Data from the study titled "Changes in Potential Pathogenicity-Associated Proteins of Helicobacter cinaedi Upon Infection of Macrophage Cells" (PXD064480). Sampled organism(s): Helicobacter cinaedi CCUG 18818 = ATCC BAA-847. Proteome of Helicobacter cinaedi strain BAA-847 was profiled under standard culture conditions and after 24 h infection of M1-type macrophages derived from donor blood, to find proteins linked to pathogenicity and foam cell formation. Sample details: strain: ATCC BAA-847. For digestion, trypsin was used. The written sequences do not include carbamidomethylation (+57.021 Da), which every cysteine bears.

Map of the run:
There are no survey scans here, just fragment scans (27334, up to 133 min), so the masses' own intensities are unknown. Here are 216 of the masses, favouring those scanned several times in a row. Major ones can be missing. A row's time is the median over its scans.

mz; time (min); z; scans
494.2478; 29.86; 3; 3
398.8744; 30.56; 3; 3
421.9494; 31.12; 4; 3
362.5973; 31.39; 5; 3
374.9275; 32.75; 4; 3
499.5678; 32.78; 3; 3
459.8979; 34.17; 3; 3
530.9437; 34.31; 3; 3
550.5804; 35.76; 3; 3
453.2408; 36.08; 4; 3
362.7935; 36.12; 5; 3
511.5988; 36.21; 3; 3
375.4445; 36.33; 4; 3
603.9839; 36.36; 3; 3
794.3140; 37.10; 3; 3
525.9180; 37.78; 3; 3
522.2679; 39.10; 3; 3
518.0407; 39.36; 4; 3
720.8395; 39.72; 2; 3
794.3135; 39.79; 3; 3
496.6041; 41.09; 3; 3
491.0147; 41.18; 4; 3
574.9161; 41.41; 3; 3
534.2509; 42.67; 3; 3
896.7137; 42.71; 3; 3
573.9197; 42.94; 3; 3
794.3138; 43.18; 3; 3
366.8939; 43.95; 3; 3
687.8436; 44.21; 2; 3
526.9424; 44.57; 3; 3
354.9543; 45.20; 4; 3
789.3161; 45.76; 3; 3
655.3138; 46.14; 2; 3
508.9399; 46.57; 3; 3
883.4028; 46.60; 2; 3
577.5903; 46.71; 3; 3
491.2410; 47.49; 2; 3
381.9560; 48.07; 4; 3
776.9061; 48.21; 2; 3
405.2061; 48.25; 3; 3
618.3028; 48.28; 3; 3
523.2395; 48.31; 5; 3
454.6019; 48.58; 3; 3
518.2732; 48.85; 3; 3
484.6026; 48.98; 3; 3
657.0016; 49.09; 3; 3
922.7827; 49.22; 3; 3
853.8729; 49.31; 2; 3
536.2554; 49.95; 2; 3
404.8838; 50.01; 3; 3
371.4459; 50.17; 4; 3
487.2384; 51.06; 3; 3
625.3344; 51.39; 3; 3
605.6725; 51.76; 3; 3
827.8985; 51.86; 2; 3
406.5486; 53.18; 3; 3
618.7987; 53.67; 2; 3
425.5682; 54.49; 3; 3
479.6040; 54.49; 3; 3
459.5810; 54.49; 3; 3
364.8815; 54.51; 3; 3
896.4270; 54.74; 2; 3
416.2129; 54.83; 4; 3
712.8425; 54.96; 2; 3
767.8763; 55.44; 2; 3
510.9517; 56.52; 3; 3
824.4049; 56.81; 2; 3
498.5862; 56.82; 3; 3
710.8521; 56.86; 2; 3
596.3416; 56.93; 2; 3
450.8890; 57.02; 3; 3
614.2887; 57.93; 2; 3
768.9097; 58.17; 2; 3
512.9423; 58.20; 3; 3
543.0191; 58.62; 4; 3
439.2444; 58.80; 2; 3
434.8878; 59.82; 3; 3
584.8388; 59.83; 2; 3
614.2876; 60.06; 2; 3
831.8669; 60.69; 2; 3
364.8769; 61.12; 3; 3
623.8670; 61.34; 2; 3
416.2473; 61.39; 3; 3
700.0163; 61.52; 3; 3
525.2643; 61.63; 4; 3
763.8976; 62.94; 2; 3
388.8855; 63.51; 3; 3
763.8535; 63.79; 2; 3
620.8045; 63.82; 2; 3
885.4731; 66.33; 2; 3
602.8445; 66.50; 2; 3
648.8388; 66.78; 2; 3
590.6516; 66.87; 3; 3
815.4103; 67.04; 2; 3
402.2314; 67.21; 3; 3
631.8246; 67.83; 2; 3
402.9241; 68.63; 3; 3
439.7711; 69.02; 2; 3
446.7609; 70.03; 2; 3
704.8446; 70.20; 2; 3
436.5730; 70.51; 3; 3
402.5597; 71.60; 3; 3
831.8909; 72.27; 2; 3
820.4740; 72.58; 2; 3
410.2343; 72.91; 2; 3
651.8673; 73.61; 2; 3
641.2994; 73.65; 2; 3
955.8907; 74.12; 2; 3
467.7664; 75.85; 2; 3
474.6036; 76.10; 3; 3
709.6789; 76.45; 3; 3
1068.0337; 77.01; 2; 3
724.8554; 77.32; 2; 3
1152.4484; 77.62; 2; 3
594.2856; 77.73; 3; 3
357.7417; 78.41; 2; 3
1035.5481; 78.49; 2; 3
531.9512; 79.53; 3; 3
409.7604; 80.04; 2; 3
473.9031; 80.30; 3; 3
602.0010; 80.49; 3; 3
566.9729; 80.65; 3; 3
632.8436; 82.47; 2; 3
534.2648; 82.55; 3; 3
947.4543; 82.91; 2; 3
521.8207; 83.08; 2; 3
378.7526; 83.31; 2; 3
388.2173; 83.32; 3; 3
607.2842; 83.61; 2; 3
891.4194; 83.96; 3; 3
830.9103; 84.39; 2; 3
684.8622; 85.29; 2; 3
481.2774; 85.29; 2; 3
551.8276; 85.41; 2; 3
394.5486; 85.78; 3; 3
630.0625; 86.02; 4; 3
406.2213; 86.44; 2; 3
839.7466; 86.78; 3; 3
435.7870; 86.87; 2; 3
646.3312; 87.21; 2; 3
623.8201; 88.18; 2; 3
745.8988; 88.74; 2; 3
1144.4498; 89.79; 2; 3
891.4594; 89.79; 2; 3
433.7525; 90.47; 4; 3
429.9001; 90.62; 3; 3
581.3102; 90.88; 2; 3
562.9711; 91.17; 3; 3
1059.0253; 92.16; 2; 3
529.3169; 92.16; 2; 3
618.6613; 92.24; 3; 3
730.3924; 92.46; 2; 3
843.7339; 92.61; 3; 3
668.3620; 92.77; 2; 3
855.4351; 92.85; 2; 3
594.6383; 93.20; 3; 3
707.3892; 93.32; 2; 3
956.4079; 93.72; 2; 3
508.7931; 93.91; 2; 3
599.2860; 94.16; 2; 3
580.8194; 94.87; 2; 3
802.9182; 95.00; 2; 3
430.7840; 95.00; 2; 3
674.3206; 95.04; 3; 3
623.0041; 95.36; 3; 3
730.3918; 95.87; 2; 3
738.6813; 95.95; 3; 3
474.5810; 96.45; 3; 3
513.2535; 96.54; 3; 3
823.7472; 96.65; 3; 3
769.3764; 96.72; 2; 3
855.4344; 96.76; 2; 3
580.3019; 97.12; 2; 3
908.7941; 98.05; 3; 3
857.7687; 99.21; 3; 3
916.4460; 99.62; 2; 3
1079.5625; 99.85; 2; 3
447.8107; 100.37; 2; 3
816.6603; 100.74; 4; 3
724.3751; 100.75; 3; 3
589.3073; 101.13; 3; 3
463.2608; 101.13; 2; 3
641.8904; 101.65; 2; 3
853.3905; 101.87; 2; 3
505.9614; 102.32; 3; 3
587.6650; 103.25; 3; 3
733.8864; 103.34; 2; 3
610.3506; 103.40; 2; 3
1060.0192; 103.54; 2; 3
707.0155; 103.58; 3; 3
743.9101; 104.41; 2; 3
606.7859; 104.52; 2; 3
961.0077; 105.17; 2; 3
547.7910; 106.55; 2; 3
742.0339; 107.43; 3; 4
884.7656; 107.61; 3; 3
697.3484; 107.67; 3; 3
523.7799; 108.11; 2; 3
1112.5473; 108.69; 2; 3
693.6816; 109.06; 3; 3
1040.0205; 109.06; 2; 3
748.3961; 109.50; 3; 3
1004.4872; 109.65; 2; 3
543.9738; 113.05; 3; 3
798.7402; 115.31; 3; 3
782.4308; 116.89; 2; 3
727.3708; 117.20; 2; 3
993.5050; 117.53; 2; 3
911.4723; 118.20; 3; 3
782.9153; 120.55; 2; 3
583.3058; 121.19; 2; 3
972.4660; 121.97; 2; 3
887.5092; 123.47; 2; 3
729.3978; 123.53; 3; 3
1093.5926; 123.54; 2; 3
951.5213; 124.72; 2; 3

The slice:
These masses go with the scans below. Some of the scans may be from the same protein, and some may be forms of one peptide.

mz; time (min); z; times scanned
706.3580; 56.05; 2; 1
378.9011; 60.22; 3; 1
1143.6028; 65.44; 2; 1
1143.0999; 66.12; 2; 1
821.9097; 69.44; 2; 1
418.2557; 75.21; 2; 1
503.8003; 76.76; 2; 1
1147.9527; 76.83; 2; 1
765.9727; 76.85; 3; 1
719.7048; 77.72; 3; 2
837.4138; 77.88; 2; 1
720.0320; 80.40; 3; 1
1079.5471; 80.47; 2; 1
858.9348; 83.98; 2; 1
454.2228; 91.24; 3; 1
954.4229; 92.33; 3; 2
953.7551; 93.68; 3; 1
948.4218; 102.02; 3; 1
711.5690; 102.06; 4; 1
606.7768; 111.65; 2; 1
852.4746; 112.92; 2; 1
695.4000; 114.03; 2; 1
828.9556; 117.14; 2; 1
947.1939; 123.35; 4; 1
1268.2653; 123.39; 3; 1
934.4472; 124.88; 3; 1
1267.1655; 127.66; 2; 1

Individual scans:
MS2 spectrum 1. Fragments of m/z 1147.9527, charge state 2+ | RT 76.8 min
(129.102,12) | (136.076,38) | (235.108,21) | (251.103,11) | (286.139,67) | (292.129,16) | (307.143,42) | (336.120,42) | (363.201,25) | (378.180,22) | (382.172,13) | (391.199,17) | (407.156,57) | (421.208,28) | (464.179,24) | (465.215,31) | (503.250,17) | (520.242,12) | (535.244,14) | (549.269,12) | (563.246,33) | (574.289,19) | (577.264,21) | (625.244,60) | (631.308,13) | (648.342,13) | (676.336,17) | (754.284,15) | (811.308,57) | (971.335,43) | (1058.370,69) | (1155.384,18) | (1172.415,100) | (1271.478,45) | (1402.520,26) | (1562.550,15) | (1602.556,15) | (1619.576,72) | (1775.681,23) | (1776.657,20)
Labelled peaks: 307.143 = y2 +CK; 378.180 = y3 +A; 465.215 = y4 +S; 625.244 = y5 +C; 754.284 = y6 +E; 811.308 = y7 +G; 971.335 = y8 +C; 1058.370 = y9 +S; 1172.415 = y10 +N; 1271.478 = y11 +V; 1402.520 = y12 +M; 1562.550 = y13 +C; 1619.576 = y14 +G; 1775.681 = y16 +GV; 286.139 = b3 +IGD; 520.242 = b5 +YA; 577.264 = b6 +G; 676.336 = b7 +V; 129.102 = y1-H2O; 1155.384 = y10-NH3; 1602.556 = y14-NH3; 549.269 = a6; 235.108 = int. YA; 292.129 = int. YAG; 336.120 = int. GDY; 391.199 = int. YAGV; 407.156 = int. GDYA; 136.076 = imm. Y
Candidate peptides:
- IGDYAGVGCMVNSCGECSACK (99%)

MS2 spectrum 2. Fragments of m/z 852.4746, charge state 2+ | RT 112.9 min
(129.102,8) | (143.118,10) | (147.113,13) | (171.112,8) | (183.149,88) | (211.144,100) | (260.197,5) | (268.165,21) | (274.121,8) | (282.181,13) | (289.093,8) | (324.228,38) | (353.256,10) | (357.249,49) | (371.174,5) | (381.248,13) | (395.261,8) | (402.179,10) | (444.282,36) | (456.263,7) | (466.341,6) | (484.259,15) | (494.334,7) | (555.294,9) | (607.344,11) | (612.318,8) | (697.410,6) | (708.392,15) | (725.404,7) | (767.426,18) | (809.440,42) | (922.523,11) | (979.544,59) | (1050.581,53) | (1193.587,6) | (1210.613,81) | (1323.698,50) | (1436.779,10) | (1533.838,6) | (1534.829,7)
Labelled peaks: 147.113 = y1 +K; 260.197 = y2 +L; 357.249 = y3 +P; 444.282 = y4 +S; 607.344 = y5 +Y; 708.392 = y6 +T; 809.440 = y7 +T; 922.523 = y8 +I; 979.544 = y9 +G; 1050.581 = y10 +A; 1210.613 = y11 +C; 1323.698 = y12 +L; 1436.779 = y13 +L; 1533.838 = y14 +P; 767.426 = y14++; 171.112 = b2 +VA; 268.165 = b3 +P; 381.248 = b4 +L; 494.334 = b5 +L; 725.404 = b7 +CA; 129.102 = y1-H2O; 1193.587 = y11-NH3; 143.118 = a2; 353.256 = a4; 466.341 = a5; 697.410 = a7; 183.149 = int. PL-CO; 211.144 = int. PL; 274.121 = int. LC; 282.181 = int. APL; 324.228 = int. PLL; 402.179 = int. LCAG; 484.259 = int. PLLC; 555.294 = int. PLLCA; 612.318 = int. PLLCAG; 1534.829 = y14 iso1
Candidate peptides:
- VAPLLCAGITTYSPLK (99%)

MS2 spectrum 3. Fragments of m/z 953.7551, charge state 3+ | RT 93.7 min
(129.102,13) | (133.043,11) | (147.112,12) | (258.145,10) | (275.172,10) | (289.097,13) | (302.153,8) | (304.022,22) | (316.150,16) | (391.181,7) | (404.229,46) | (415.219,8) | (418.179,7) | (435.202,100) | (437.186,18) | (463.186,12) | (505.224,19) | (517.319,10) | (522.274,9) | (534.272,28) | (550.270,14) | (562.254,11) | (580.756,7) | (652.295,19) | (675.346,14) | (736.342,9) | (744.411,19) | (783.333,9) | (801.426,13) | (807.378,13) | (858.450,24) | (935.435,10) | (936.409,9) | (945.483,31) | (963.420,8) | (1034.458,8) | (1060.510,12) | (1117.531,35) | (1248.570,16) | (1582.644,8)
Labelled peaks: 147.112 = y1 +K; 275.172 = y2 +Q; 435.202 = y3 +C; 534.272 = y4 +V; 744.411 = y6 +PL; 801.426 = y7 +G; 858.450 = y8 +G; 945.483 = y9 +S; 1060.510 = y10 +D; 1117.531 = y11 +G; 1248.570 = y12 +M; 316.150 = b3 +VTD; 415.219 = b4 +V; 562.254 = b5 +M[Oxidation]; 675.346 = b6 +I; 963.420 = b9 +CAG; 1034.458 = b10 +A; 129.102 = y1-H2O; 258.145 = y2-NH3; 418.179 = y3-NH3; 550.270 = y11-H2O++; 783.333 = y15-NH3++; 935.435 = a9; 289.097 = int. CQ; 463.186 = int. TDVM[Oxidation]; 133.043 = imm. C(cam)
Candidate peptides:
- VTDVM[Oxidation]ICAGASGVSSCMGDSGGPLVCQK (99%)

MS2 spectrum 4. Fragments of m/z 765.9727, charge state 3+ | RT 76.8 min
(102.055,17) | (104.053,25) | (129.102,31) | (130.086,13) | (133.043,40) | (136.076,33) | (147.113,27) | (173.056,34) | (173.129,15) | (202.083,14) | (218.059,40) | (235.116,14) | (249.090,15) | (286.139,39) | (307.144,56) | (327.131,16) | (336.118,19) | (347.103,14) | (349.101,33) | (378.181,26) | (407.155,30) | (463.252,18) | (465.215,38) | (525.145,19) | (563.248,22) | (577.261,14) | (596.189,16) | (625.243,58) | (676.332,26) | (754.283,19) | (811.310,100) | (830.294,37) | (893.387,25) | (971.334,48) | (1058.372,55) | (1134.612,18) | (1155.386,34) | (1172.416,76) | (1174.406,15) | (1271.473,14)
Labelled peaks: 147.113 = y1 +K; 307.144 = y2 +C; 378.181 = y3 +A; 465.215 = y4 +S; 625.243 = y5 +C; 754.283 = y6 +E; 811.310 = y7 +G; 971.334 = y8 +C; 1058.372 = y9 +S; 1172.416 = y10 +N; 1271.473 = y11 +V; 286.139 = b3 +IGD; 577.261 = b6 +YAG; 676.332 = b7 +V; 893.387 = b9 +GC; 129.102 = y1-H2O; 130.086 = y1-NH3; 1155.386 = y10-NH3; 173.056 = int. GD; 202.083 = int. NS; 218.059 = int. GC; 336.118 = int. GDY; 347.103 = int. CGE; 349.101 = int. GCM; 407.155 = int. GDYA; 102.055 = imm. E; 104.053 = imm. M; 133.043 = imm. C(cam); 136.076 = imm. Y
Candidate peptides:
- IGDYAGVGCMVNSCGECSACK via the M+1 peak (99%)

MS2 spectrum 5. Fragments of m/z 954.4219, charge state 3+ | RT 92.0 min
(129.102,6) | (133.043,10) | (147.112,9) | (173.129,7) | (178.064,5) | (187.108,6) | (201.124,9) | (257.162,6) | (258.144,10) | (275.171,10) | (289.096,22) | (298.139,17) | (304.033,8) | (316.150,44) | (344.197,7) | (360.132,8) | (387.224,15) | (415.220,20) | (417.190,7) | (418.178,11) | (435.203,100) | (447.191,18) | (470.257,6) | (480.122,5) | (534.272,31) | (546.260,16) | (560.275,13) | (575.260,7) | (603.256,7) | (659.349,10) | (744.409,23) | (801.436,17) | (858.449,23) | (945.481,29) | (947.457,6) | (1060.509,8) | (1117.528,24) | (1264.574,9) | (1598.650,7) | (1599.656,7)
Labelled peaks: 147.112 = y1 +K; 275.171 = y2 +Q; 435.203 = y3 +C; 534.272 = y4 +V; 744.409 = y6 +PL; 801.436 = y7 +G; 858.449 = y8 +G; 945.481 = y9 +S; 1060.509 = y10 +D; 1117.528 = y11 +G; 1264.574 = y12 +M[Oxidation]; 1598.650 = y15 +SSC; 201.124 = b2 +VT; 316.150 = b3 +D; 415.220 = b4 +V; 546.260 = b5 +M; 659.349 = b6 +I; 129.102 = y1-H2O; 257.162 = y2-H2O; 258.144 = y2-NH3; 417.190 = y3-H2O; 418.178 = y3-NH3; 298.139 = b3-H2O; 173.129 = a2; 387.224 = a4; 187.108 = int. VS; 289.096 = int. CQ; 344.197 = int. VMI; 360.132 = int. CAGA; 447.191 = int. TDVM; 480.122 = int. CM[Oxidation]GD; 133.043 = imm. C(cam); 1599.656 = y15 iso1
Candidate peptides:
- VTDVMICAGASGVSSCM[Oxidation]GDSGGPLVCQK via the M+2 peak (99%)

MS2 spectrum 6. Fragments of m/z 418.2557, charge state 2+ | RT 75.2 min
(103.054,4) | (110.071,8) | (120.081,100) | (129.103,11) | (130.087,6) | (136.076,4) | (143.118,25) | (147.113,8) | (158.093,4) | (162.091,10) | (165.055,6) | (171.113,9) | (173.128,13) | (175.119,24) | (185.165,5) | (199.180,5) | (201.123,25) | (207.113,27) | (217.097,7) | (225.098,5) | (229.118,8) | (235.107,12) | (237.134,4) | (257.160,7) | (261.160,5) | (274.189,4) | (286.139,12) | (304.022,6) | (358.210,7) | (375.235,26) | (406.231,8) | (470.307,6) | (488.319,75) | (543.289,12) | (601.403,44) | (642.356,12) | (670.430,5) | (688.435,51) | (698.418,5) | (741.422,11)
Labelled peaks: 175.119 = y1 +R; 274.189 = y2 +V; 375.235 = y3 +T; 488.319 = y4 +L; 601.403 = y5 +I; 688.435 = y6 +S; 235.107 = b2 +FS; 158.093 = y1-NH3; 257.160 = y2-NH3; 358.210 = y3-NH3; 470.307 = y4-H2O; 670.430 = y6-H2O; 217.097 = b2-H2O; 207.113 = a2; 173.128 = int. SI-CO; 201.123 = int. SI; 120.081 = imm. F
Candidate peptides:
- FSILTVR (99%)

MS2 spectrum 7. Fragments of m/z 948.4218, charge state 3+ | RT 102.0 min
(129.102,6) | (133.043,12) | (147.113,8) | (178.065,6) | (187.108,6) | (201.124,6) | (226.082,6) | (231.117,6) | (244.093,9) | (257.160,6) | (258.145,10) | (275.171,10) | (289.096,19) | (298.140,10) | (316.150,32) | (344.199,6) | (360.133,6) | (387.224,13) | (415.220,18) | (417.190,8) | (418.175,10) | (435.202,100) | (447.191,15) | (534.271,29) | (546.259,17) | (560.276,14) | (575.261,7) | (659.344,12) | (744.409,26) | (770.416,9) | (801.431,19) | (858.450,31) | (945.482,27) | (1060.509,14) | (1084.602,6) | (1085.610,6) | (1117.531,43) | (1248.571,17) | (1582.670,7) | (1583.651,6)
Compared with scan 3, this peptide measures about 16.00 Da lighter. Recurring here: that scan's y4, y6, y7, y8, y9, y10, y11 and y12. Shifted by that mass: scan 3's b5 to 546.259, b6 to 659.344.
Labelled peaks: 147.113 = y1 +K; 275.171 = y2 +Q; 435.202 = y3 +C; 534.271 = y4 +V; 744.409 = y6 +PL; 801.431 = y7 +G; 858.450 = y8 +G; 945.482 = y9 +S; 1060.509 = y10 +D; 1117.531 = y11 +G; 1248.571 = y12 +M; 1582.670 = y15 +SSC; 201.124 = b2 +VT; 316.150 = b3 +D; 415.220 = b4 +V; 546.259 = b5 +M; 659.344 = b6 +I; 129.102 = y1-H2O; 257.160 = y2-H2O; 258.145 = y2-NH3; 417.190 = y3-H2O; 418.175 = y3-NH3; 298.140 = b3-H2O; 387.224 = a4; 187.108 = int. VS; 231.117 = int. VM; 289.096 = int. CQ; 344.199 = int. VMI; 360.133 = int. CAGA; 447.191 = int. TDVM; 133.043 = imm. C(cam)
Candidate peptides:
- VTDVMICAGASGVSSCMGDSGGPLVCQK (99%)

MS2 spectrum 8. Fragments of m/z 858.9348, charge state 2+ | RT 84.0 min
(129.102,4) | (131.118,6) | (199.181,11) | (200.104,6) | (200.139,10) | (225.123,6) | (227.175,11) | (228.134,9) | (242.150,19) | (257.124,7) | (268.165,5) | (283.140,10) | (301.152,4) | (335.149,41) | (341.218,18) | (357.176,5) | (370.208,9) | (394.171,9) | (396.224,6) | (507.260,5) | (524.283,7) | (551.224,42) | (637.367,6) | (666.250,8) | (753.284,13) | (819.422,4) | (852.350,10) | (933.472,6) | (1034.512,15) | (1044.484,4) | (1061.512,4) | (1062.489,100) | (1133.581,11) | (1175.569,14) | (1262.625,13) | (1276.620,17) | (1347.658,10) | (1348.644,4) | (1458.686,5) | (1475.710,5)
Labelled peaks: 335.149 = y2 +CR; 551.224 = y4 +TD; 666.250 = y5 +N[Deamidated]; 753.284 = y6 +S; 852.350 = y7 +V; 1062.489 = y9 +PI; 1175.569 = y10 +L; 1276.620 = y11 +T; 1347.658 = y12 +A; 1475.710 = y13 +Q; 242.150 = b2 +LQ; 370.208 = b3 +Q; 1044.484 = y9-H2O; 1458.686 = y13-NH3; 225.123 = b2-NH3; 524.283 = b5-H2O; 637.367 = b6-H2O; 200.104 = int. QA; 257.124 = int. QQ; 283.140 = int. QAT-H2O; 301.152 = int. QAT
Candidate peptides:
- LQQATLPIVSN[Deamidated]TDCR (99%)

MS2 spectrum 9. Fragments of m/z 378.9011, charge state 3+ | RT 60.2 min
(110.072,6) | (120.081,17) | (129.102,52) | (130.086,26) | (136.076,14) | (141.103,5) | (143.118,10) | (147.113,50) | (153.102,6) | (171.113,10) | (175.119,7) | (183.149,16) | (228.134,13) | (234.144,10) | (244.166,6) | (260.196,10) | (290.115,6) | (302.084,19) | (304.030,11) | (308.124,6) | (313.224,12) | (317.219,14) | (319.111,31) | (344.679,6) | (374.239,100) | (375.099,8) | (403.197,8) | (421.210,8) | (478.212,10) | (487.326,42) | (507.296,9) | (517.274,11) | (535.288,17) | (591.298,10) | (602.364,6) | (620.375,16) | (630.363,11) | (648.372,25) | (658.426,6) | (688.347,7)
Labelled peaks: 147.113 = y1 +K; 260.196 = y2 +I; 317.219 = y3 +G; 374.239 = y4 +G; 487.326 = y5 +I; 244.166 = y5++; 535.288 = b5; 648.372 = b6 +L; 129.102 = y1-H2O; 130.086 = y1-NH3; 517.274 = b5-H2O; 630.363 = b6-H2O; 507.296 = a5; 620.375 = a6; 143.118 = int. IG-CO; 171.113 = int. IG; 228.134 = int. IGG; 290.115 = int. YGS-H2O; 308.124 = int. YGS; 421.210 = int. YGSL; 136.076 = imm. Y
Candidate peptides:
- KVYGSLIGGIK (99%)

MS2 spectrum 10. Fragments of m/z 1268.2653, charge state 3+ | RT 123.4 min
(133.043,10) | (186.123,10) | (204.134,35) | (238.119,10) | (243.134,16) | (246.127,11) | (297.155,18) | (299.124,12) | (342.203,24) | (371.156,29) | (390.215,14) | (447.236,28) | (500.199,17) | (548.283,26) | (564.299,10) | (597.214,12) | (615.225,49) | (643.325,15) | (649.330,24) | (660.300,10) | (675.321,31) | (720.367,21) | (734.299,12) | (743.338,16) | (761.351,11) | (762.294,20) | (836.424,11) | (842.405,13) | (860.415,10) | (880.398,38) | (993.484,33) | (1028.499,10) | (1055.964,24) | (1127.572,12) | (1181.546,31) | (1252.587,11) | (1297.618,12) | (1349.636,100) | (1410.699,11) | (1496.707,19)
Labelled peaks: 204.134 = y2 +GK; 390.215 = y3 +W; 447.236 = y4 +G; 548.283 = y5 +T; 649.330 = y6 +T; 720.367 = y7 +A; 880.398 = y8 +C; 993.484 = y9 +L; 1181.546 = y11 +GM; 1252.587 = y12 +A; 1349.636 = y13 +P; 675.321 = y13++; 1496.707 = y14 +F; 186.123 = y2-H2O; 1028.499 = b10-H2O; 1127.572 = b11-H2O; 297.155 = int. PAQ; 660.300 = int. PAQFSE; 133.043 = imm. C(cam)
Candidate peptides:
- LATPAQFSETVSAVCLP[Oxidation]SADEDFPAGMLCATTGWGK via the M+1 peak (65%)
- LATP[Oxidation]AQFSETVSAVCLPSADEDFPAGMLCATTGWGK via the M+1 peak (25%)

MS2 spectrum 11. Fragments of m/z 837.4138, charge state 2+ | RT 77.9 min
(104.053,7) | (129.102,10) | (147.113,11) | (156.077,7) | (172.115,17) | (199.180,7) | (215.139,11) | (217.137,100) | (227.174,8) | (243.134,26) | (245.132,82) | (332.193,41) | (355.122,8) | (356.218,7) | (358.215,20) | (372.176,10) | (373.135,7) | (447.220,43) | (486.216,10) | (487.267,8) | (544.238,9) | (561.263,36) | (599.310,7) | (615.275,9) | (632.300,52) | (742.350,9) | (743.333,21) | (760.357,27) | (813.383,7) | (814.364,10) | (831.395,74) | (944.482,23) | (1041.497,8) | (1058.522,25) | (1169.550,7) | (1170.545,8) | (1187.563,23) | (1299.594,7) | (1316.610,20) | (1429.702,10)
Labelled peaks: 147.113 = y1 +K; 332.193 = y3 +GQ; 447.220 = y4 +N[Deamidated]; 561.263 = y5 +N; 632.300 = y6 +A; 760.357 = y7 +Q; 831.395 = y8 +A; 944.482 = y9 +L; 1058.522 = y10 +N; 1187.563 = y11 +E; 1316.610 = y12 +E; 1429.702 = y13 +L; 245.132 = b2 +ML; 358.215 = b3 +L; 129.102 = y1-H2O; 544.238 = y5-NH3; 615.275 = y6-NH3; 743.333 = y7-NH3; 814.364 = y8-NH3; 1041.497 = y10-NH3; 1169.550 = y11-H2O; 1170.545 = y11-NH3; 217.137 = a2; 199.180 = int. LL-CO; 215.139 = int. LE-CO; 227.174 = int. LL; 243.134 = int. LE; 355.122 = int. EEN-H2O; 356.218 = int. LLE; 372.176 = int. LEE; 373.135 = int. EEN; 486.216 = int. LEEN; 104.053 = imm. M
Candidate peptides:
- MLLEENLAQANN[Deamidated]GQK (99%)

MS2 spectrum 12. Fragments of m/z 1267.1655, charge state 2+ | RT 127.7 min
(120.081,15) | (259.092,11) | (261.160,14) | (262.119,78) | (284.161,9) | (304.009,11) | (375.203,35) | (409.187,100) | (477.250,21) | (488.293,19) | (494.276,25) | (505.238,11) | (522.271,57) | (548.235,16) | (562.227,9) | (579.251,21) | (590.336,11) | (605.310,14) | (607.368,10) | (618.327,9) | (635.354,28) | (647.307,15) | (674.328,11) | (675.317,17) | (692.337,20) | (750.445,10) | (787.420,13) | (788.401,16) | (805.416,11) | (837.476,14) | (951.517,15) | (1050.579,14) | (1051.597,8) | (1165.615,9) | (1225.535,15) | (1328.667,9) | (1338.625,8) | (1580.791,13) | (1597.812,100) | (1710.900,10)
Labelled peaks: 750.445 = y6; 837.476 = y7 +S; 951.517 = y8 +N; 1050.579 = y9 +V; 1165.615 = y10 +D; 1328.667 = y11 +Y; 1597.812 = y14 +PTA; 1710.900 = y15 +I; 262.119 = b2 +FN; 409.187 = b3 +F; 522.271 = b4 +I; 635.354 = b5 +I; 1580.791 = y14-NH3; 505.238 = b4-NH3; 618.327 = b5-NH3; 805.416 = b7-H2O; 494.276 = a4; 261.160 = int. FI; 375.203 = int. NFI; 548.235 = int. PTAYD; 647.307 = int. PTAYDV; 120.081 = imm. F
Candidate peptides:
- FNFIISTIPTAYDVNSYVDLLK (99%)

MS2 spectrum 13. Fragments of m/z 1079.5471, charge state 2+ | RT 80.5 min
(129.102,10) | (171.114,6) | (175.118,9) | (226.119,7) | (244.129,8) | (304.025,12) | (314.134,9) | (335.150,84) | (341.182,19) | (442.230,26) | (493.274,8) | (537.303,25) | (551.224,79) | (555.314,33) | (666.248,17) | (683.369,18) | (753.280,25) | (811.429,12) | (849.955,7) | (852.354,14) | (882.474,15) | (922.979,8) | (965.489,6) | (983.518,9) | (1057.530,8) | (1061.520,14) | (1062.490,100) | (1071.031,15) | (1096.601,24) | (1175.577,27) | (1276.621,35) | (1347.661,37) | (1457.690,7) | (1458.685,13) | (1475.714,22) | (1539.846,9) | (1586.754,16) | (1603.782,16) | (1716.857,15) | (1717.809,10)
Compared with scan 8, this peptide measures about 441.22 Da heavier. The peaks in common include scan 8's y5, y6, y7, y9, y10, y11, y12 and y13. Moved by the same mass: that scan's b2 to 683.369 (b6 here), b3 to 811.429 (b7 here).
Labelled peaks: 175.118 = y1 +R; 335.150 = y2 +C; 551.224 = y4 +TD; 666.248 = y5 +N[Deamidated]; 753.280 = y6 +S; 852.354 = y7 +V; 1062.490 = y9 +PI; 1175.577 = y10 +L; 1276.621 = y11 +T; 1347.661 = y12 +A; 1475.714 = y13 +Q; 1603.782 = y14 +Q; 1716.857 = y15 +L; 922.979 = y16++ +K; 314.134 = b3 +TPD; 442.230 = b4 +K; 555.314 = b5 +L; 683.369 = b6 +Q; 811.429 = b7 +Q; 882.474 = b8 +A; 983.518 = b9 +T; 1096.601 = b10 +L; 1457.690 = y13-H2O; 1458.685 = y13-NH3; 1586.754 = y14-NH3; 537.303 = b5-H2O; 171.114 = a2; 1071.031 = precursor-NH3++; 244.129 = int. DK; 341.182 = int. PDK
Candidate peptides:
- TPDKLQQATLPIVSN[Deamidated]TDCR (99%)

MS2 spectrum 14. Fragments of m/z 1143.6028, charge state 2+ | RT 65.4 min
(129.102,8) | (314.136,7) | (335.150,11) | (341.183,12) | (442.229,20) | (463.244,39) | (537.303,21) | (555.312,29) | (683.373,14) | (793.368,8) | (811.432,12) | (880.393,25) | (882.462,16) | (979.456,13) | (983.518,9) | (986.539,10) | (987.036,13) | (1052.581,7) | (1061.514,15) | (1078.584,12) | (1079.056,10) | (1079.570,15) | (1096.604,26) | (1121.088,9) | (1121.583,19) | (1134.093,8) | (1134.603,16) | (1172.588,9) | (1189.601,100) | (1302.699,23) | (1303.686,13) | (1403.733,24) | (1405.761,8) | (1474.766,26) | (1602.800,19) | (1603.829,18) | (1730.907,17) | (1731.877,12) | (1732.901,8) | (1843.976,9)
Labelled peaks: 463.244 = y3 +CRK; 793.368 = y6 +NTD; 880.393 = y7 +S; 979.456 = y8 +V; 1189.601 = y10 +PI; 1302.699 = y11 +L; 1403.733 = y12 +T; 1474.766 = y13 +A; 1730.907 = y15 +QQ; 1843.976 = y16 +L; 986.539 = y17++ +K; 314.136 = b3 +TPD; 442.229 = b4 +K; 555.312 = b5 +L; 683.373 = b6 +Q; 811.432 = b7 +Q; 882.462 = b8 +A; 983.518 = b9 +T; 1096.604 = b10 +L; 129.102 = y1-H2O; 1172.588 = y10-NH3; 537.303 = b5-H2O; 1078.584 = b10-H2O; 1079.570 = b10-NH3; 1134.093 = precursor-H2O++; 1134.603 = precursor-NH3++; 341.183 = int. PDK; 987.036 = y17++ iso1
Candidate peptides:
- TPDKLQQATLPIVSNTDCRK via the M+1 peak (99%)

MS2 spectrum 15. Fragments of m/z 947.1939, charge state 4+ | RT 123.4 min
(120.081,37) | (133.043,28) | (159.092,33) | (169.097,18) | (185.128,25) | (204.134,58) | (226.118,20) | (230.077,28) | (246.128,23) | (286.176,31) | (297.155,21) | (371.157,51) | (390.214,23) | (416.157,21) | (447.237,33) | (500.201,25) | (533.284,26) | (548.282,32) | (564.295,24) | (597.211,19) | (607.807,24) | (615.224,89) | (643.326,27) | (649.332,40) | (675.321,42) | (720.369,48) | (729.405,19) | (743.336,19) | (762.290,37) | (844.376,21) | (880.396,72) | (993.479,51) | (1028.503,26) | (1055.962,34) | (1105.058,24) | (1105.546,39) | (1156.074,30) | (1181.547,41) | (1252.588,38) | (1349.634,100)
Labelled peaks: 204.134 = y2 +GK; 390.214 = y3 +W; 447.237 = y4 +G; 548.282 = y5 +T; 649.332 = y6 +T; 720.369 = y7 +A; 880.396 = y8 +C; 993.479 = y9 +L; 1181.547 = y11 +GM; 1252.588 = y12 +A; 1349.634 = y13 +P; 675.321 = y13++; 1055.962 = y20++; 185.128 = b2 +LA; 286.176 = b3 +T; 1028.503 = b10-H2O; 169.097 = int. PA; 226.118 = int. PAG; 297.155 = int. PAQ; 371.157 = int. PSAD; 500.201 = int. PSADE; 615.224 = int. PSADED; 120.081 = imm. F; 133.043 = imm. C(cam); 159.092 = imm. W
Candidate peptides:
- LATPAQFSETVSAVCLPSADEDFPAGMLCATTGWGK (90%)

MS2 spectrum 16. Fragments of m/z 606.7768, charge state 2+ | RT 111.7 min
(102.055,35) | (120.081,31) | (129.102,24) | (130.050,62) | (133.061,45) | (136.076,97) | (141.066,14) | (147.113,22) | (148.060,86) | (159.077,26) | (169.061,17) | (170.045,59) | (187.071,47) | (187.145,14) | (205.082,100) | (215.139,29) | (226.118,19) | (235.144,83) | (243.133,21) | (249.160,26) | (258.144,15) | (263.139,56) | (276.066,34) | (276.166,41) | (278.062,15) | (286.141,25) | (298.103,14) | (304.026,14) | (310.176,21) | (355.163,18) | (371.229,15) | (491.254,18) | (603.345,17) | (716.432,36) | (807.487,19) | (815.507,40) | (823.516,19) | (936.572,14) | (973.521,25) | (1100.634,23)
Labelled peaks: 148.060 = y1 +E; 205.082 = y2 +G; 263.139 = b2 +YV; 491.254 = b4 +ID; 130.050 = y1-H2O; 187.071 = y2-H2O; 235.144 = a2; 215.139 = int. LE-CO; 243.133 = int. LE; 258.144 = int. GSL; 102.055 = imm. E; 136.076 = imm. Y
Candidate peptides:
- YVIDMGSLEGE (90%)

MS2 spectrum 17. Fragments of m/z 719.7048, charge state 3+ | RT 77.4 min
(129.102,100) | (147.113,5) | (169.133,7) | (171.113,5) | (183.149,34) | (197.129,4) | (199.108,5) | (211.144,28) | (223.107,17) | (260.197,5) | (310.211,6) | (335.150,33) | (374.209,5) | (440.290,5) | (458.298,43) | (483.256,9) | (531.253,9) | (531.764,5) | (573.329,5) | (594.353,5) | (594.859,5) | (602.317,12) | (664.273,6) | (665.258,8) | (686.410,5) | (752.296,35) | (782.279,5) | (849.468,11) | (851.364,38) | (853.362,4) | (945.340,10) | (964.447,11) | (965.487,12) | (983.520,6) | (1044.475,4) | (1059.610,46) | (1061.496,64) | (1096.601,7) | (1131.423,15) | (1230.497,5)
Against scan 13, the neutral mass is about 0.99 Da lighter. Recurring here: scan 13's b9, b10 and y2. Shifted by that mass: scan 13's y5 to 665.258, y6 to 752.296, y7 to 851.364, y9 to 1061.496.
Labelled peaks: 335.150 = y2 +CR; 665.258 = y5 +NTD; 752.296 = y6 +S; 851.364 = y7 +V; 964.447 = y8 +I; 1061.496 = y9 +P; 531.253 = y9++; 199.108 = b2 +TP; 983.520 = b9; 1096.601 = b10 +L; 1044.475 = y9-NH3; 965.487 = b9-H2O; 483.256 = b9-H2O++; 171.113 = a2; 310.211 = int. PIV
Candidate peptides:
- TPDKLQQATLPIVSNTDCR (90%)

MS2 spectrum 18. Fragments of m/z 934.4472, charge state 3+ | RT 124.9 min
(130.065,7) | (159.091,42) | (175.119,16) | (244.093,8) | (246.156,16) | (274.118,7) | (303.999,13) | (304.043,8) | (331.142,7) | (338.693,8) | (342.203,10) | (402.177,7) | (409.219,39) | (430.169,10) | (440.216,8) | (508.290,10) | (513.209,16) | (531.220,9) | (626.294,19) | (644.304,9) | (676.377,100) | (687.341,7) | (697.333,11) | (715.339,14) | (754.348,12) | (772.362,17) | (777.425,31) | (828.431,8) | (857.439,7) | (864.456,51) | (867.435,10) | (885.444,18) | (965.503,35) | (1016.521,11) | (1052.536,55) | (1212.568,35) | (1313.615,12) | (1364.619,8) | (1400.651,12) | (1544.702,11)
Labelled peaks: 175.119 = y1 +R; 246.156 = y2 +A; 409.219 = y3 +Y; 508.290 = y4 +V; 676.377 = y6 +PA; 338.693 = y6++; 777.425 = y7 +T; 864.456 = y8 +S; 965.503 = y9 +T; 1052.536 = y10 +S; 1212.568 = y11 +C; 1313.615 = y12 +T; 1400.651 = y13 +S; 1544.702 = y15 +GS; 244.093 = b3 +N[Deamidated]GA; 430.169 = b4 +W; 531.220 = b5 +T; 644.304 = b6 +L; 715.339 = b7 +A; 772.362 = b8 +G; 885.444 = b9 +I; 513.209 = b5-H2O; 626.294 = b6-H2O; 697.333 = b7-H2O; 754.348 = b8-H2O; 867.435 = b9-H2O; 402.177 = a4; 687.341 = a7; 274.118 = int. SW; 331.142 = int. SWG; 159.091 = imm. W
Candidate peptides:
- N[Deamidated]GAWTLAGIVSWGSSTCSTSTPAVYAR (99%)

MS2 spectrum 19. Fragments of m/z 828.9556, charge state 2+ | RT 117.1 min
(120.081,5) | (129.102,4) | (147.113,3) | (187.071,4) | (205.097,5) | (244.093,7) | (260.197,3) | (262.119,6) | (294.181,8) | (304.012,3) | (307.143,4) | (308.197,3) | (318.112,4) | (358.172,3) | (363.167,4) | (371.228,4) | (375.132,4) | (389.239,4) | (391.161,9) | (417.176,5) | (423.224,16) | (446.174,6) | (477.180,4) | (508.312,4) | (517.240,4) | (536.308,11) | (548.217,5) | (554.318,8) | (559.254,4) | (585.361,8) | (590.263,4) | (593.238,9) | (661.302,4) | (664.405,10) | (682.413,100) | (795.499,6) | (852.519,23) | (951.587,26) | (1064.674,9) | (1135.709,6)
Labelled peaks: 147.113 = y1 +K; 260.197 = y2 +L; 389.239 = y3 +E; 585.361 = y5 +PV; 682.413 = y6 +P; 795.499 = y7 +L; 852.519 = y8 +G; 951.587 = y9 +V; 1064.674 = y10 +I; 1135.709 = y11 +A; 205.097 = b2 +FG; 262.119 = b3 +G; 391.161 = b4 +E; 593.238 = b6 +MA; 129.102 = y1-H2O; 371.228 = y3-H2O; 664.405 = y6-H2O; 363.167 = a4; 187.071 = int. GE; 244.093 = int. GGE; 294.181 = int. PPV; 308.197 = int. LPP; 318.112 = int. GEM; 375.132 = int. GGEM; 423.224 = int. PPVE; 536.308 = int. PPVEL; 120.081 = imm. F
Candidate peptides:
- FGGEMAIVGLPPVELK (99%)

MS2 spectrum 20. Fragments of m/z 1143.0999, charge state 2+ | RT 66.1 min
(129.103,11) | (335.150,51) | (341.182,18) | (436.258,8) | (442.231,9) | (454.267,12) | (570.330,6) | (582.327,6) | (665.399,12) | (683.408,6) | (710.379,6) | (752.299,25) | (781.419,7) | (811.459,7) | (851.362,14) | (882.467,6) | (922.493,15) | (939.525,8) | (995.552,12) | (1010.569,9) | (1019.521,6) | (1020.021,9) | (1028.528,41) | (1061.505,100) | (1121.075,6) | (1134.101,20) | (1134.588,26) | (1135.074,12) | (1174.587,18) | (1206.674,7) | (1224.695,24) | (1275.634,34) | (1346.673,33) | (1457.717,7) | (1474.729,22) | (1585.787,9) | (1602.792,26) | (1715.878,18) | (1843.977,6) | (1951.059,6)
Against scan 13, this peptide measures about 127.11 Da heavier. Recurring here: scan 13's b4 and b8. Shifted by that mass: that scan's y15 to 1843.977 (y16 here).
Labelled peaks: 1843.977 = y16; 922.493 = y16++; 442.231 = b4; 882.467 = b8; 129.103 = y1-H2O; 1457.717 = y13-NH3; 1585.787 = y14-NH3; 1134.101 = precursor-H2O++; 1134.588 = precursor-NH3++
Candidate peptides:
- TPDKLQQATLPIVSNTDCRK (60%)

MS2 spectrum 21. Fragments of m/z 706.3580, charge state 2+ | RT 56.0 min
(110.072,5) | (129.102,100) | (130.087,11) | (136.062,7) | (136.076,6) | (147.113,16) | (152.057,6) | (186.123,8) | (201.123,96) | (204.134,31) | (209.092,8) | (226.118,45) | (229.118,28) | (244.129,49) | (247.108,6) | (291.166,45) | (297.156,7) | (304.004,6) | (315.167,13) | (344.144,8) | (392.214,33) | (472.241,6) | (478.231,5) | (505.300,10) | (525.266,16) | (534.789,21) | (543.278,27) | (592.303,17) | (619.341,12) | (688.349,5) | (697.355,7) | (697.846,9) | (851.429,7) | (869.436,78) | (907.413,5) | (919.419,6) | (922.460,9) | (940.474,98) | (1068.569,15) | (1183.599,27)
Labelled peaks: 147.113 = y1 +K; 204.134 = y2 +G; 291.166 = y3 +S; 392.214 = y4 +T; 505.300 = y5 +L; 619.341 = y6 +N; 869.436 = y8 +YS; 940.474 = y9 +A; 1068.569 = y10 +K; 534.789 = y10++; 1183.599 = y11 +D; 592.303 = y11++; 229.118 = b2 +DI; 344.144 = b3 +D; 472.241 = b4 +K; 543.278 = b5 +A; 907.413 = b8 +YSN; 129.102 = y1-H2O; 130.087 = y1-NH3; 186.123 = y2-H2O; 851.429 = y8-H2O; 922.460 = y9-H2O; 525.266 = b5-H2O; 201.123 = a2; 697.355 = precursor-H2O++; 697.846 = precursor-NH3++; 244.129 = int. DK; 315.167 = int. DKA; 478.231 = int. DKAY; 136.076 = imm. Y
Candidate peptides:
- DIDKAYSNLTSGK (99%)

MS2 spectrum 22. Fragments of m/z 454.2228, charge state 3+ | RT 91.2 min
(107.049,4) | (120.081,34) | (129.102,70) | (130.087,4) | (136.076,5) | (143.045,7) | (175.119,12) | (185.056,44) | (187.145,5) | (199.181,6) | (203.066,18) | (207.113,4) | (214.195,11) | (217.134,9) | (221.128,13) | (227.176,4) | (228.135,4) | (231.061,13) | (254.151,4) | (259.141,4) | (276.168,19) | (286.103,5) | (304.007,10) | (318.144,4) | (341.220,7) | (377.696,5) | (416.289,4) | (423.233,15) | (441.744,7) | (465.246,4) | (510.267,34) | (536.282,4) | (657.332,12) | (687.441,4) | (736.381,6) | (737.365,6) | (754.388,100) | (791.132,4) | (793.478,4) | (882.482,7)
Labelled peaks: 175.119 = y1 +R; 276.168 = y2 +T; 423.233 = y3 +F; 510.267 = y4 +S; 657.332 = y5 +F; 754.388 = y6 +P; 377.696 = y6++; 882.482 = y7 +K; 441.744 = y7++; 231.061 = b2 +DD; 259.141 = y2-NH3; 736.381 = y6-H2O; 737.365 = y6-NH3; 203.066 = a2; 120.081 = imm. F
Candidate peptides:
- DDTFKPFSFTR (99%)

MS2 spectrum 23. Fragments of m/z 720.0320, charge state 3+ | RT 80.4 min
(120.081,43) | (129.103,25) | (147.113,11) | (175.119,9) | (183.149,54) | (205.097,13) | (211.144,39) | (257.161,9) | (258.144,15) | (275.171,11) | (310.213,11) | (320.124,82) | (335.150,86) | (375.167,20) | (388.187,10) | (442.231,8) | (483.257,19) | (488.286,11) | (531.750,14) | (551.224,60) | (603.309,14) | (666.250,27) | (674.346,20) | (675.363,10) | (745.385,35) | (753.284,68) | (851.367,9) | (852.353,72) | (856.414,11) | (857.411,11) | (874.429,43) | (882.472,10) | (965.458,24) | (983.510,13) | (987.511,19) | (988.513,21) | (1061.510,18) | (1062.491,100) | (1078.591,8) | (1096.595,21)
The same neutral mass as scan 13, at another charge and at about the same time. The peaks in common include that scan's b10, y1, y2, y4, y5, y6, y7 and y9.
Labelled peaks: 175.119 = y1 +R; 335.150 = y2 +C; 551.224 = y4 +TD; 666.250 = y5 +N[Deamidated]; 753.284 = y6 +S; 852.353 = y7 +V; 1062.491 = y9 +PI; 531.750 = y9++; 442.231 = b4; 882.472 = b8; 983.510 = b9 +T; 1096.595 = b10 +L; 483.257 = b9-H2O++; 1078.591 = b10-H2O; 183.149 = int. LP-CO; 211.144 = int. LP; 310.213 = int. PIV
Candidate peptides:
- TPDKLQQATLPIVSN[Deamidated]TDCR (99%)

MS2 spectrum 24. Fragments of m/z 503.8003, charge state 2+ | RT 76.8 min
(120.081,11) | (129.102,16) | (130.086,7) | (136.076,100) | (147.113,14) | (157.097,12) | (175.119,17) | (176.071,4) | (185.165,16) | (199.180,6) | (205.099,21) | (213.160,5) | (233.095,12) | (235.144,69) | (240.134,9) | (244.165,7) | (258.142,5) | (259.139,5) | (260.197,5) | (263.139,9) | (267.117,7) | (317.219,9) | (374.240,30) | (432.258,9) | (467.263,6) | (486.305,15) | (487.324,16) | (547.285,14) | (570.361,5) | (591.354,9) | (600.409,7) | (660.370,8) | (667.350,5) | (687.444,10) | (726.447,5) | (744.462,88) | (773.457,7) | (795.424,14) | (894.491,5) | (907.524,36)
Relative to scan 9, this peptide measures about 128.10 Da lighter. The peaks in common include scan 9's y1, y2, y3, y4, y5 and y5++.
Labelled peaks: 147.113 = y1 +K; 260.197 = y2 +I; 317.219 = y3 +G; 374.240 = y4 +G; 487.324 = y5 +I; 244.165 = y5++; 600.409 = y6 +L; 687.444 = y7 +S; 744.462 = y8 +G; 907.524 = y9 +Y; 263.139 = b2 +VY; 129.102 = y1-H2O; 130.086 = y1-NH3; 726.447 = y8-H2O; 235.144 = a2; 136.076 = imm. Y
Candidate peptides:
- VYGSLIGGIK (99%)

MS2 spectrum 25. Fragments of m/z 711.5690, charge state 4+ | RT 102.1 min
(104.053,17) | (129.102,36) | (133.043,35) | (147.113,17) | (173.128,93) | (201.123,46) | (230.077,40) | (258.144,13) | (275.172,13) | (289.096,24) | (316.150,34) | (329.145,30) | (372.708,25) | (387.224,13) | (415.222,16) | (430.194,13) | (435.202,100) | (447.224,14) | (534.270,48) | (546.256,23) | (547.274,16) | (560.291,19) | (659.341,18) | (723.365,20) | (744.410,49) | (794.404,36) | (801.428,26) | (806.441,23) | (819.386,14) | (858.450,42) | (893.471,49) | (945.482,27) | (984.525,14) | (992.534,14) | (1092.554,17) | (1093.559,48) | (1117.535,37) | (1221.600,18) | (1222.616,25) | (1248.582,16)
Same neutral mass as scan 7, in a different charge state and at about the same time. The peaks in common include scan 7's y3, y4, y6, y7, y8, y9, y11 and y12.
Labelled peaks: 147.113 = y1 +K; 275.172 = y2 +Q; 435.202 = y3 +C; 534.270 = y4 +V; 744.410 = y6 +PL; 372.708 = y6++; 801.428 = y7 +G; 858.450 = y8 +G; 945.482 = y9 +S; 1117.535 = y11 +GD; 1248.582 = y12 +M; 201.123 = b2 +VT; 316.150 = b3 +D; 415.222 = b4 +V; 546.256 = b5 +M; 659.341 = b6 +I; 819.386 = b7 +C; 129.102 = y1-H2O; 258.144 = y2-NH3; 173.128 = a2; 387.224 = a4; 289.096 = int. CQ; 104.053 = imm. M; 133.043 = imm. C(cam)
Candidate peptides:
- VTDVMICAGASGVSSCMGDSGGPLVCQK (99%)

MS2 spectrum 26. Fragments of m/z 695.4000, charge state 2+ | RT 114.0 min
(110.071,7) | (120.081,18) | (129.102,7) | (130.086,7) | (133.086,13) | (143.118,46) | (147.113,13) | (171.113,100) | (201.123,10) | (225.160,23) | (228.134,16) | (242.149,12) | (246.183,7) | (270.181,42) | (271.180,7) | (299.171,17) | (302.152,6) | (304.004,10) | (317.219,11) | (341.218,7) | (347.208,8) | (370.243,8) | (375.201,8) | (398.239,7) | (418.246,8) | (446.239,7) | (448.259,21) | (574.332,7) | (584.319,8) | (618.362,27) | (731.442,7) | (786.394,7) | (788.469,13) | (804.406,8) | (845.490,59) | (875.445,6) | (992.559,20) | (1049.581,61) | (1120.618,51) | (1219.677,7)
Labelled peaks: 147.113 = y1 +K; 246.183 = y2 +V; 317.219 = y3 +A; 448.259 = y4 +M; 618.362 = y6 +GL; 731.442 = y7 +L; 788.469 = y8 +G; 845.490 = y9 +G; 992.559 = y10 +F; 1049.581 = y11 +G; 1120.618 = y12 +A; 1219.677 = y13 +V; 171.113 = b2 +VA; 270.181 = b3 +V; 341.218 = b4 +A; 398.239 = b5 +G; 129.102 = y1-H2O; 130.086 = y1-NH3; 584.319 = b7-H2O; 143.118 = a2; 370.243 = a5; 228.134 = int. VAG; 242.149 = int. AVA; 299.171 = int. AVAG; 302.152 = int. GLM; 375.201 = int. VAGF; 120.081 = imm. F
Candidate peptides:
- VAVAGFGGLGLMAVK (99%)

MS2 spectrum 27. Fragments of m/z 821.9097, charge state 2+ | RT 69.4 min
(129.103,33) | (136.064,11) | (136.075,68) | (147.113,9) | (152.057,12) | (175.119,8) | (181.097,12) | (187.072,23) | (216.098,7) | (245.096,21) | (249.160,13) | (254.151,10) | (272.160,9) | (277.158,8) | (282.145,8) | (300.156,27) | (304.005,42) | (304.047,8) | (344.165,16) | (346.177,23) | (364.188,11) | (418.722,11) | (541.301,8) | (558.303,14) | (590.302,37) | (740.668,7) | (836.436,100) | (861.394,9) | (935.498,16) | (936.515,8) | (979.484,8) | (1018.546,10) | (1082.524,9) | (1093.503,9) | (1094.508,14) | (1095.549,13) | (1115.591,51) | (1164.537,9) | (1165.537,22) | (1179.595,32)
Labelled peaks: 175.119 = y1 +R; 836.436 = y8; 418.722 = y8++; 935.498 = y9 +V; 1179.595 = y11 +PM[Oxidation]; 590.302 = y11++; 187.072 = b2 +EG; 300.156 = b3 +I; 1018.546 = y10-CH4SO; 1115.591 = y11-CH4SO; 558.303 = y11-CH4SO++; 282.145 = b3-H2O; 272.160 = a3; 245.096 = int. PM[Oxidation]; 254.151 = int. VPG; 344.165 = int. PM[Oxidation]V; 136.075 = imm. Y
Candidate peptides:
- EGIYPM[Oxidation]VPGHEIAGR via the M+1 peak (99%)

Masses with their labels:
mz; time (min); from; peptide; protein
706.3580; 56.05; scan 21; DIDKAYSNLTSGK; GroES-like protein (A0AAI8QFU9)
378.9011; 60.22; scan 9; KVYGSLIGGIK; GroES-like protein (A0AAI8QFU9)
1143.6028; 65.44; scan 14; TPDKLQQATLPIVSNTDCRK via the M+1 peak; Chymotrypsinogen B (P00767) of Bos taurus, a contaminant
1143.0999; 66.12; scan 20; TPDKLQQATLPIVSNTDCRK (uncertain); Chymotrypsinogen B (P00767) of Bos taurus, a contaminant, if the peptide is right
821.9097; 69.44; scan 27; EGIYPM[Oxidation]VPGHEIAGR via the M+1 peak; GroES-like protein (A0AAI8QFU9)
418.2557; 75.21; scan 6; FSILTVR; Chymotrypsinogen B (P00767) of Bos taurus, a contaminant
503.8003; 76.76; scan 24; VYGSLIGGIK; GroES-like protein (A0AAI8QFU9)
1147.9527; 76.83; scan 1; IGDYAGVGCMVNSCGECSACK; GroES-like protein (A0AAI8QFU9)
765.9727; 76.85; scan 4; IGDYAGVGCMVNSCGECSACK via the M+1 peak; GroES-like protein (A0AAI8QFU9)
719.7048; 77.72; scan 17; TPDKLQQATLPIVSNTDCR; Chymotrypsinogen B (P00767) of Bos taurus, a contaminant
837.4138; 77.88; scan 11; MLLEENLAQANN[Deamidated]GQK; GroES-like protein (A0AAI8QFU9)
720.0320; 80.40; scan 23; TPDKLQQATLPIVSN[Deamidated]TDCR; Chymotrypsinogen B (P00767) of Bos taurus, a contaminant
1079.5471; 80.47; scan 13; TPDKLQQATLPIVSN[Deamidated]TDCR; Chymotrypsinogen B (P00767) of Bos taurus, a contaminant
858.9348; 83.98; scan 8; LQQATLPIVSN[Deamidated]TDCR; Chymotrypsinogen B (P00767) of Bos taurus, a contaminant
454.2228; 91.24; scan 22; DDTFKPFSFTR; GroES-like protein (A0AAI8QFU9)
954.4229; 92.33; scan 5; VTDVMICAGASGVSSCM[Oxidation]GDSGGPLVCQK via the M+2 peak; Chymotrypsinogen B (P00767) of Bos taurus, a contaminant
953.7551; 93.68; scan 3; VTDVM[Oxidation]ICAGASGVSSCMGDSGGPLVCQK; Chymotrypsinogen B (P00767) of Bos taurus, a contaminant
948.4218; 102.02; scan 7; VTDVMICAGASGVSSCMGDSGGPLVCQK; Chymotrypsinogen B (P00767) of Bos taurus, a contaminant
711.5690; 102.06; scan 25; VTDVMICAGASGVSSCMGDSGGPLVCQK; Chymotrypsinogen B (P00767) of Bos taurus, a contaminant
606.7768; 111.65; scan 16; YVIDMGSLEGE; GroES-like protein (A0AAI8QFU9)
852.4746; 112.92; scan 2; VAPLLCAGITTYSPLK; GroES-like protein (A0AAI8QFU9)
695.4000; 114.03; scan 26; VAVAGFGGLGLMAVK; GroES-like protein (A0AAI8QFU9)
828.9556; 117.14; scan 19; FGGEMAIVGLPPVELK; GroES-like protein (A0AAI8QFU9)
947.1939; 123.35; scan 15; LATPAQFSETVSAVCLPSADEDFPAGMLCATTGWGK; Chymotrypsinogen B (P00767) of Bos taurus, a contaminant
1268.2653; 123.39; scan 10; LATPAQFSETVSAVCLP[Oxidation]SADEDFPAGMLCATTGWGK via the M+1 peak (site uncertain); Chymotrypsinogen B (P00767) of Bos taurus, a contaminant
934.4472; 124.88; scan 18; N[Deamidated]GAWTLAGIVSWGSSTCSTSTPAVYAR; Chymotrypsinogen B (P00767) of Bos taurus, a contaminant
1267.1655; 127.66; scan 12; FNFIISTIPTAYDVNSYVDLLK; GroES-like protein (A0AAI8QFU9)

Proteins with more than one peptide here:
- Scans 1, 2, 4, 9, 11, 12, 16, 19, 21, 22, 24, 26 and 27: 12 peptides of GroES-like protein (HCBAA847_0027, A0AAI8QFU9). These scans cover residues 1-15, 27-37, 68-82, 95-115, 170-185, 195-209, 250-287, 302-312, 337-349 and 354-364 of its 364 residues.
- Scans 3, 5, 6, 7, 8, 10, 13, 14, 15, 17, 18, 23 and 25: 7 peptides of Chymotrypsinogen B (P00767, Bos taurus), a common contaminant. These scans cover residues 94-100, 108-143, 151-170 and 176-230 of its 245 residues. Scan 20 may belong here too.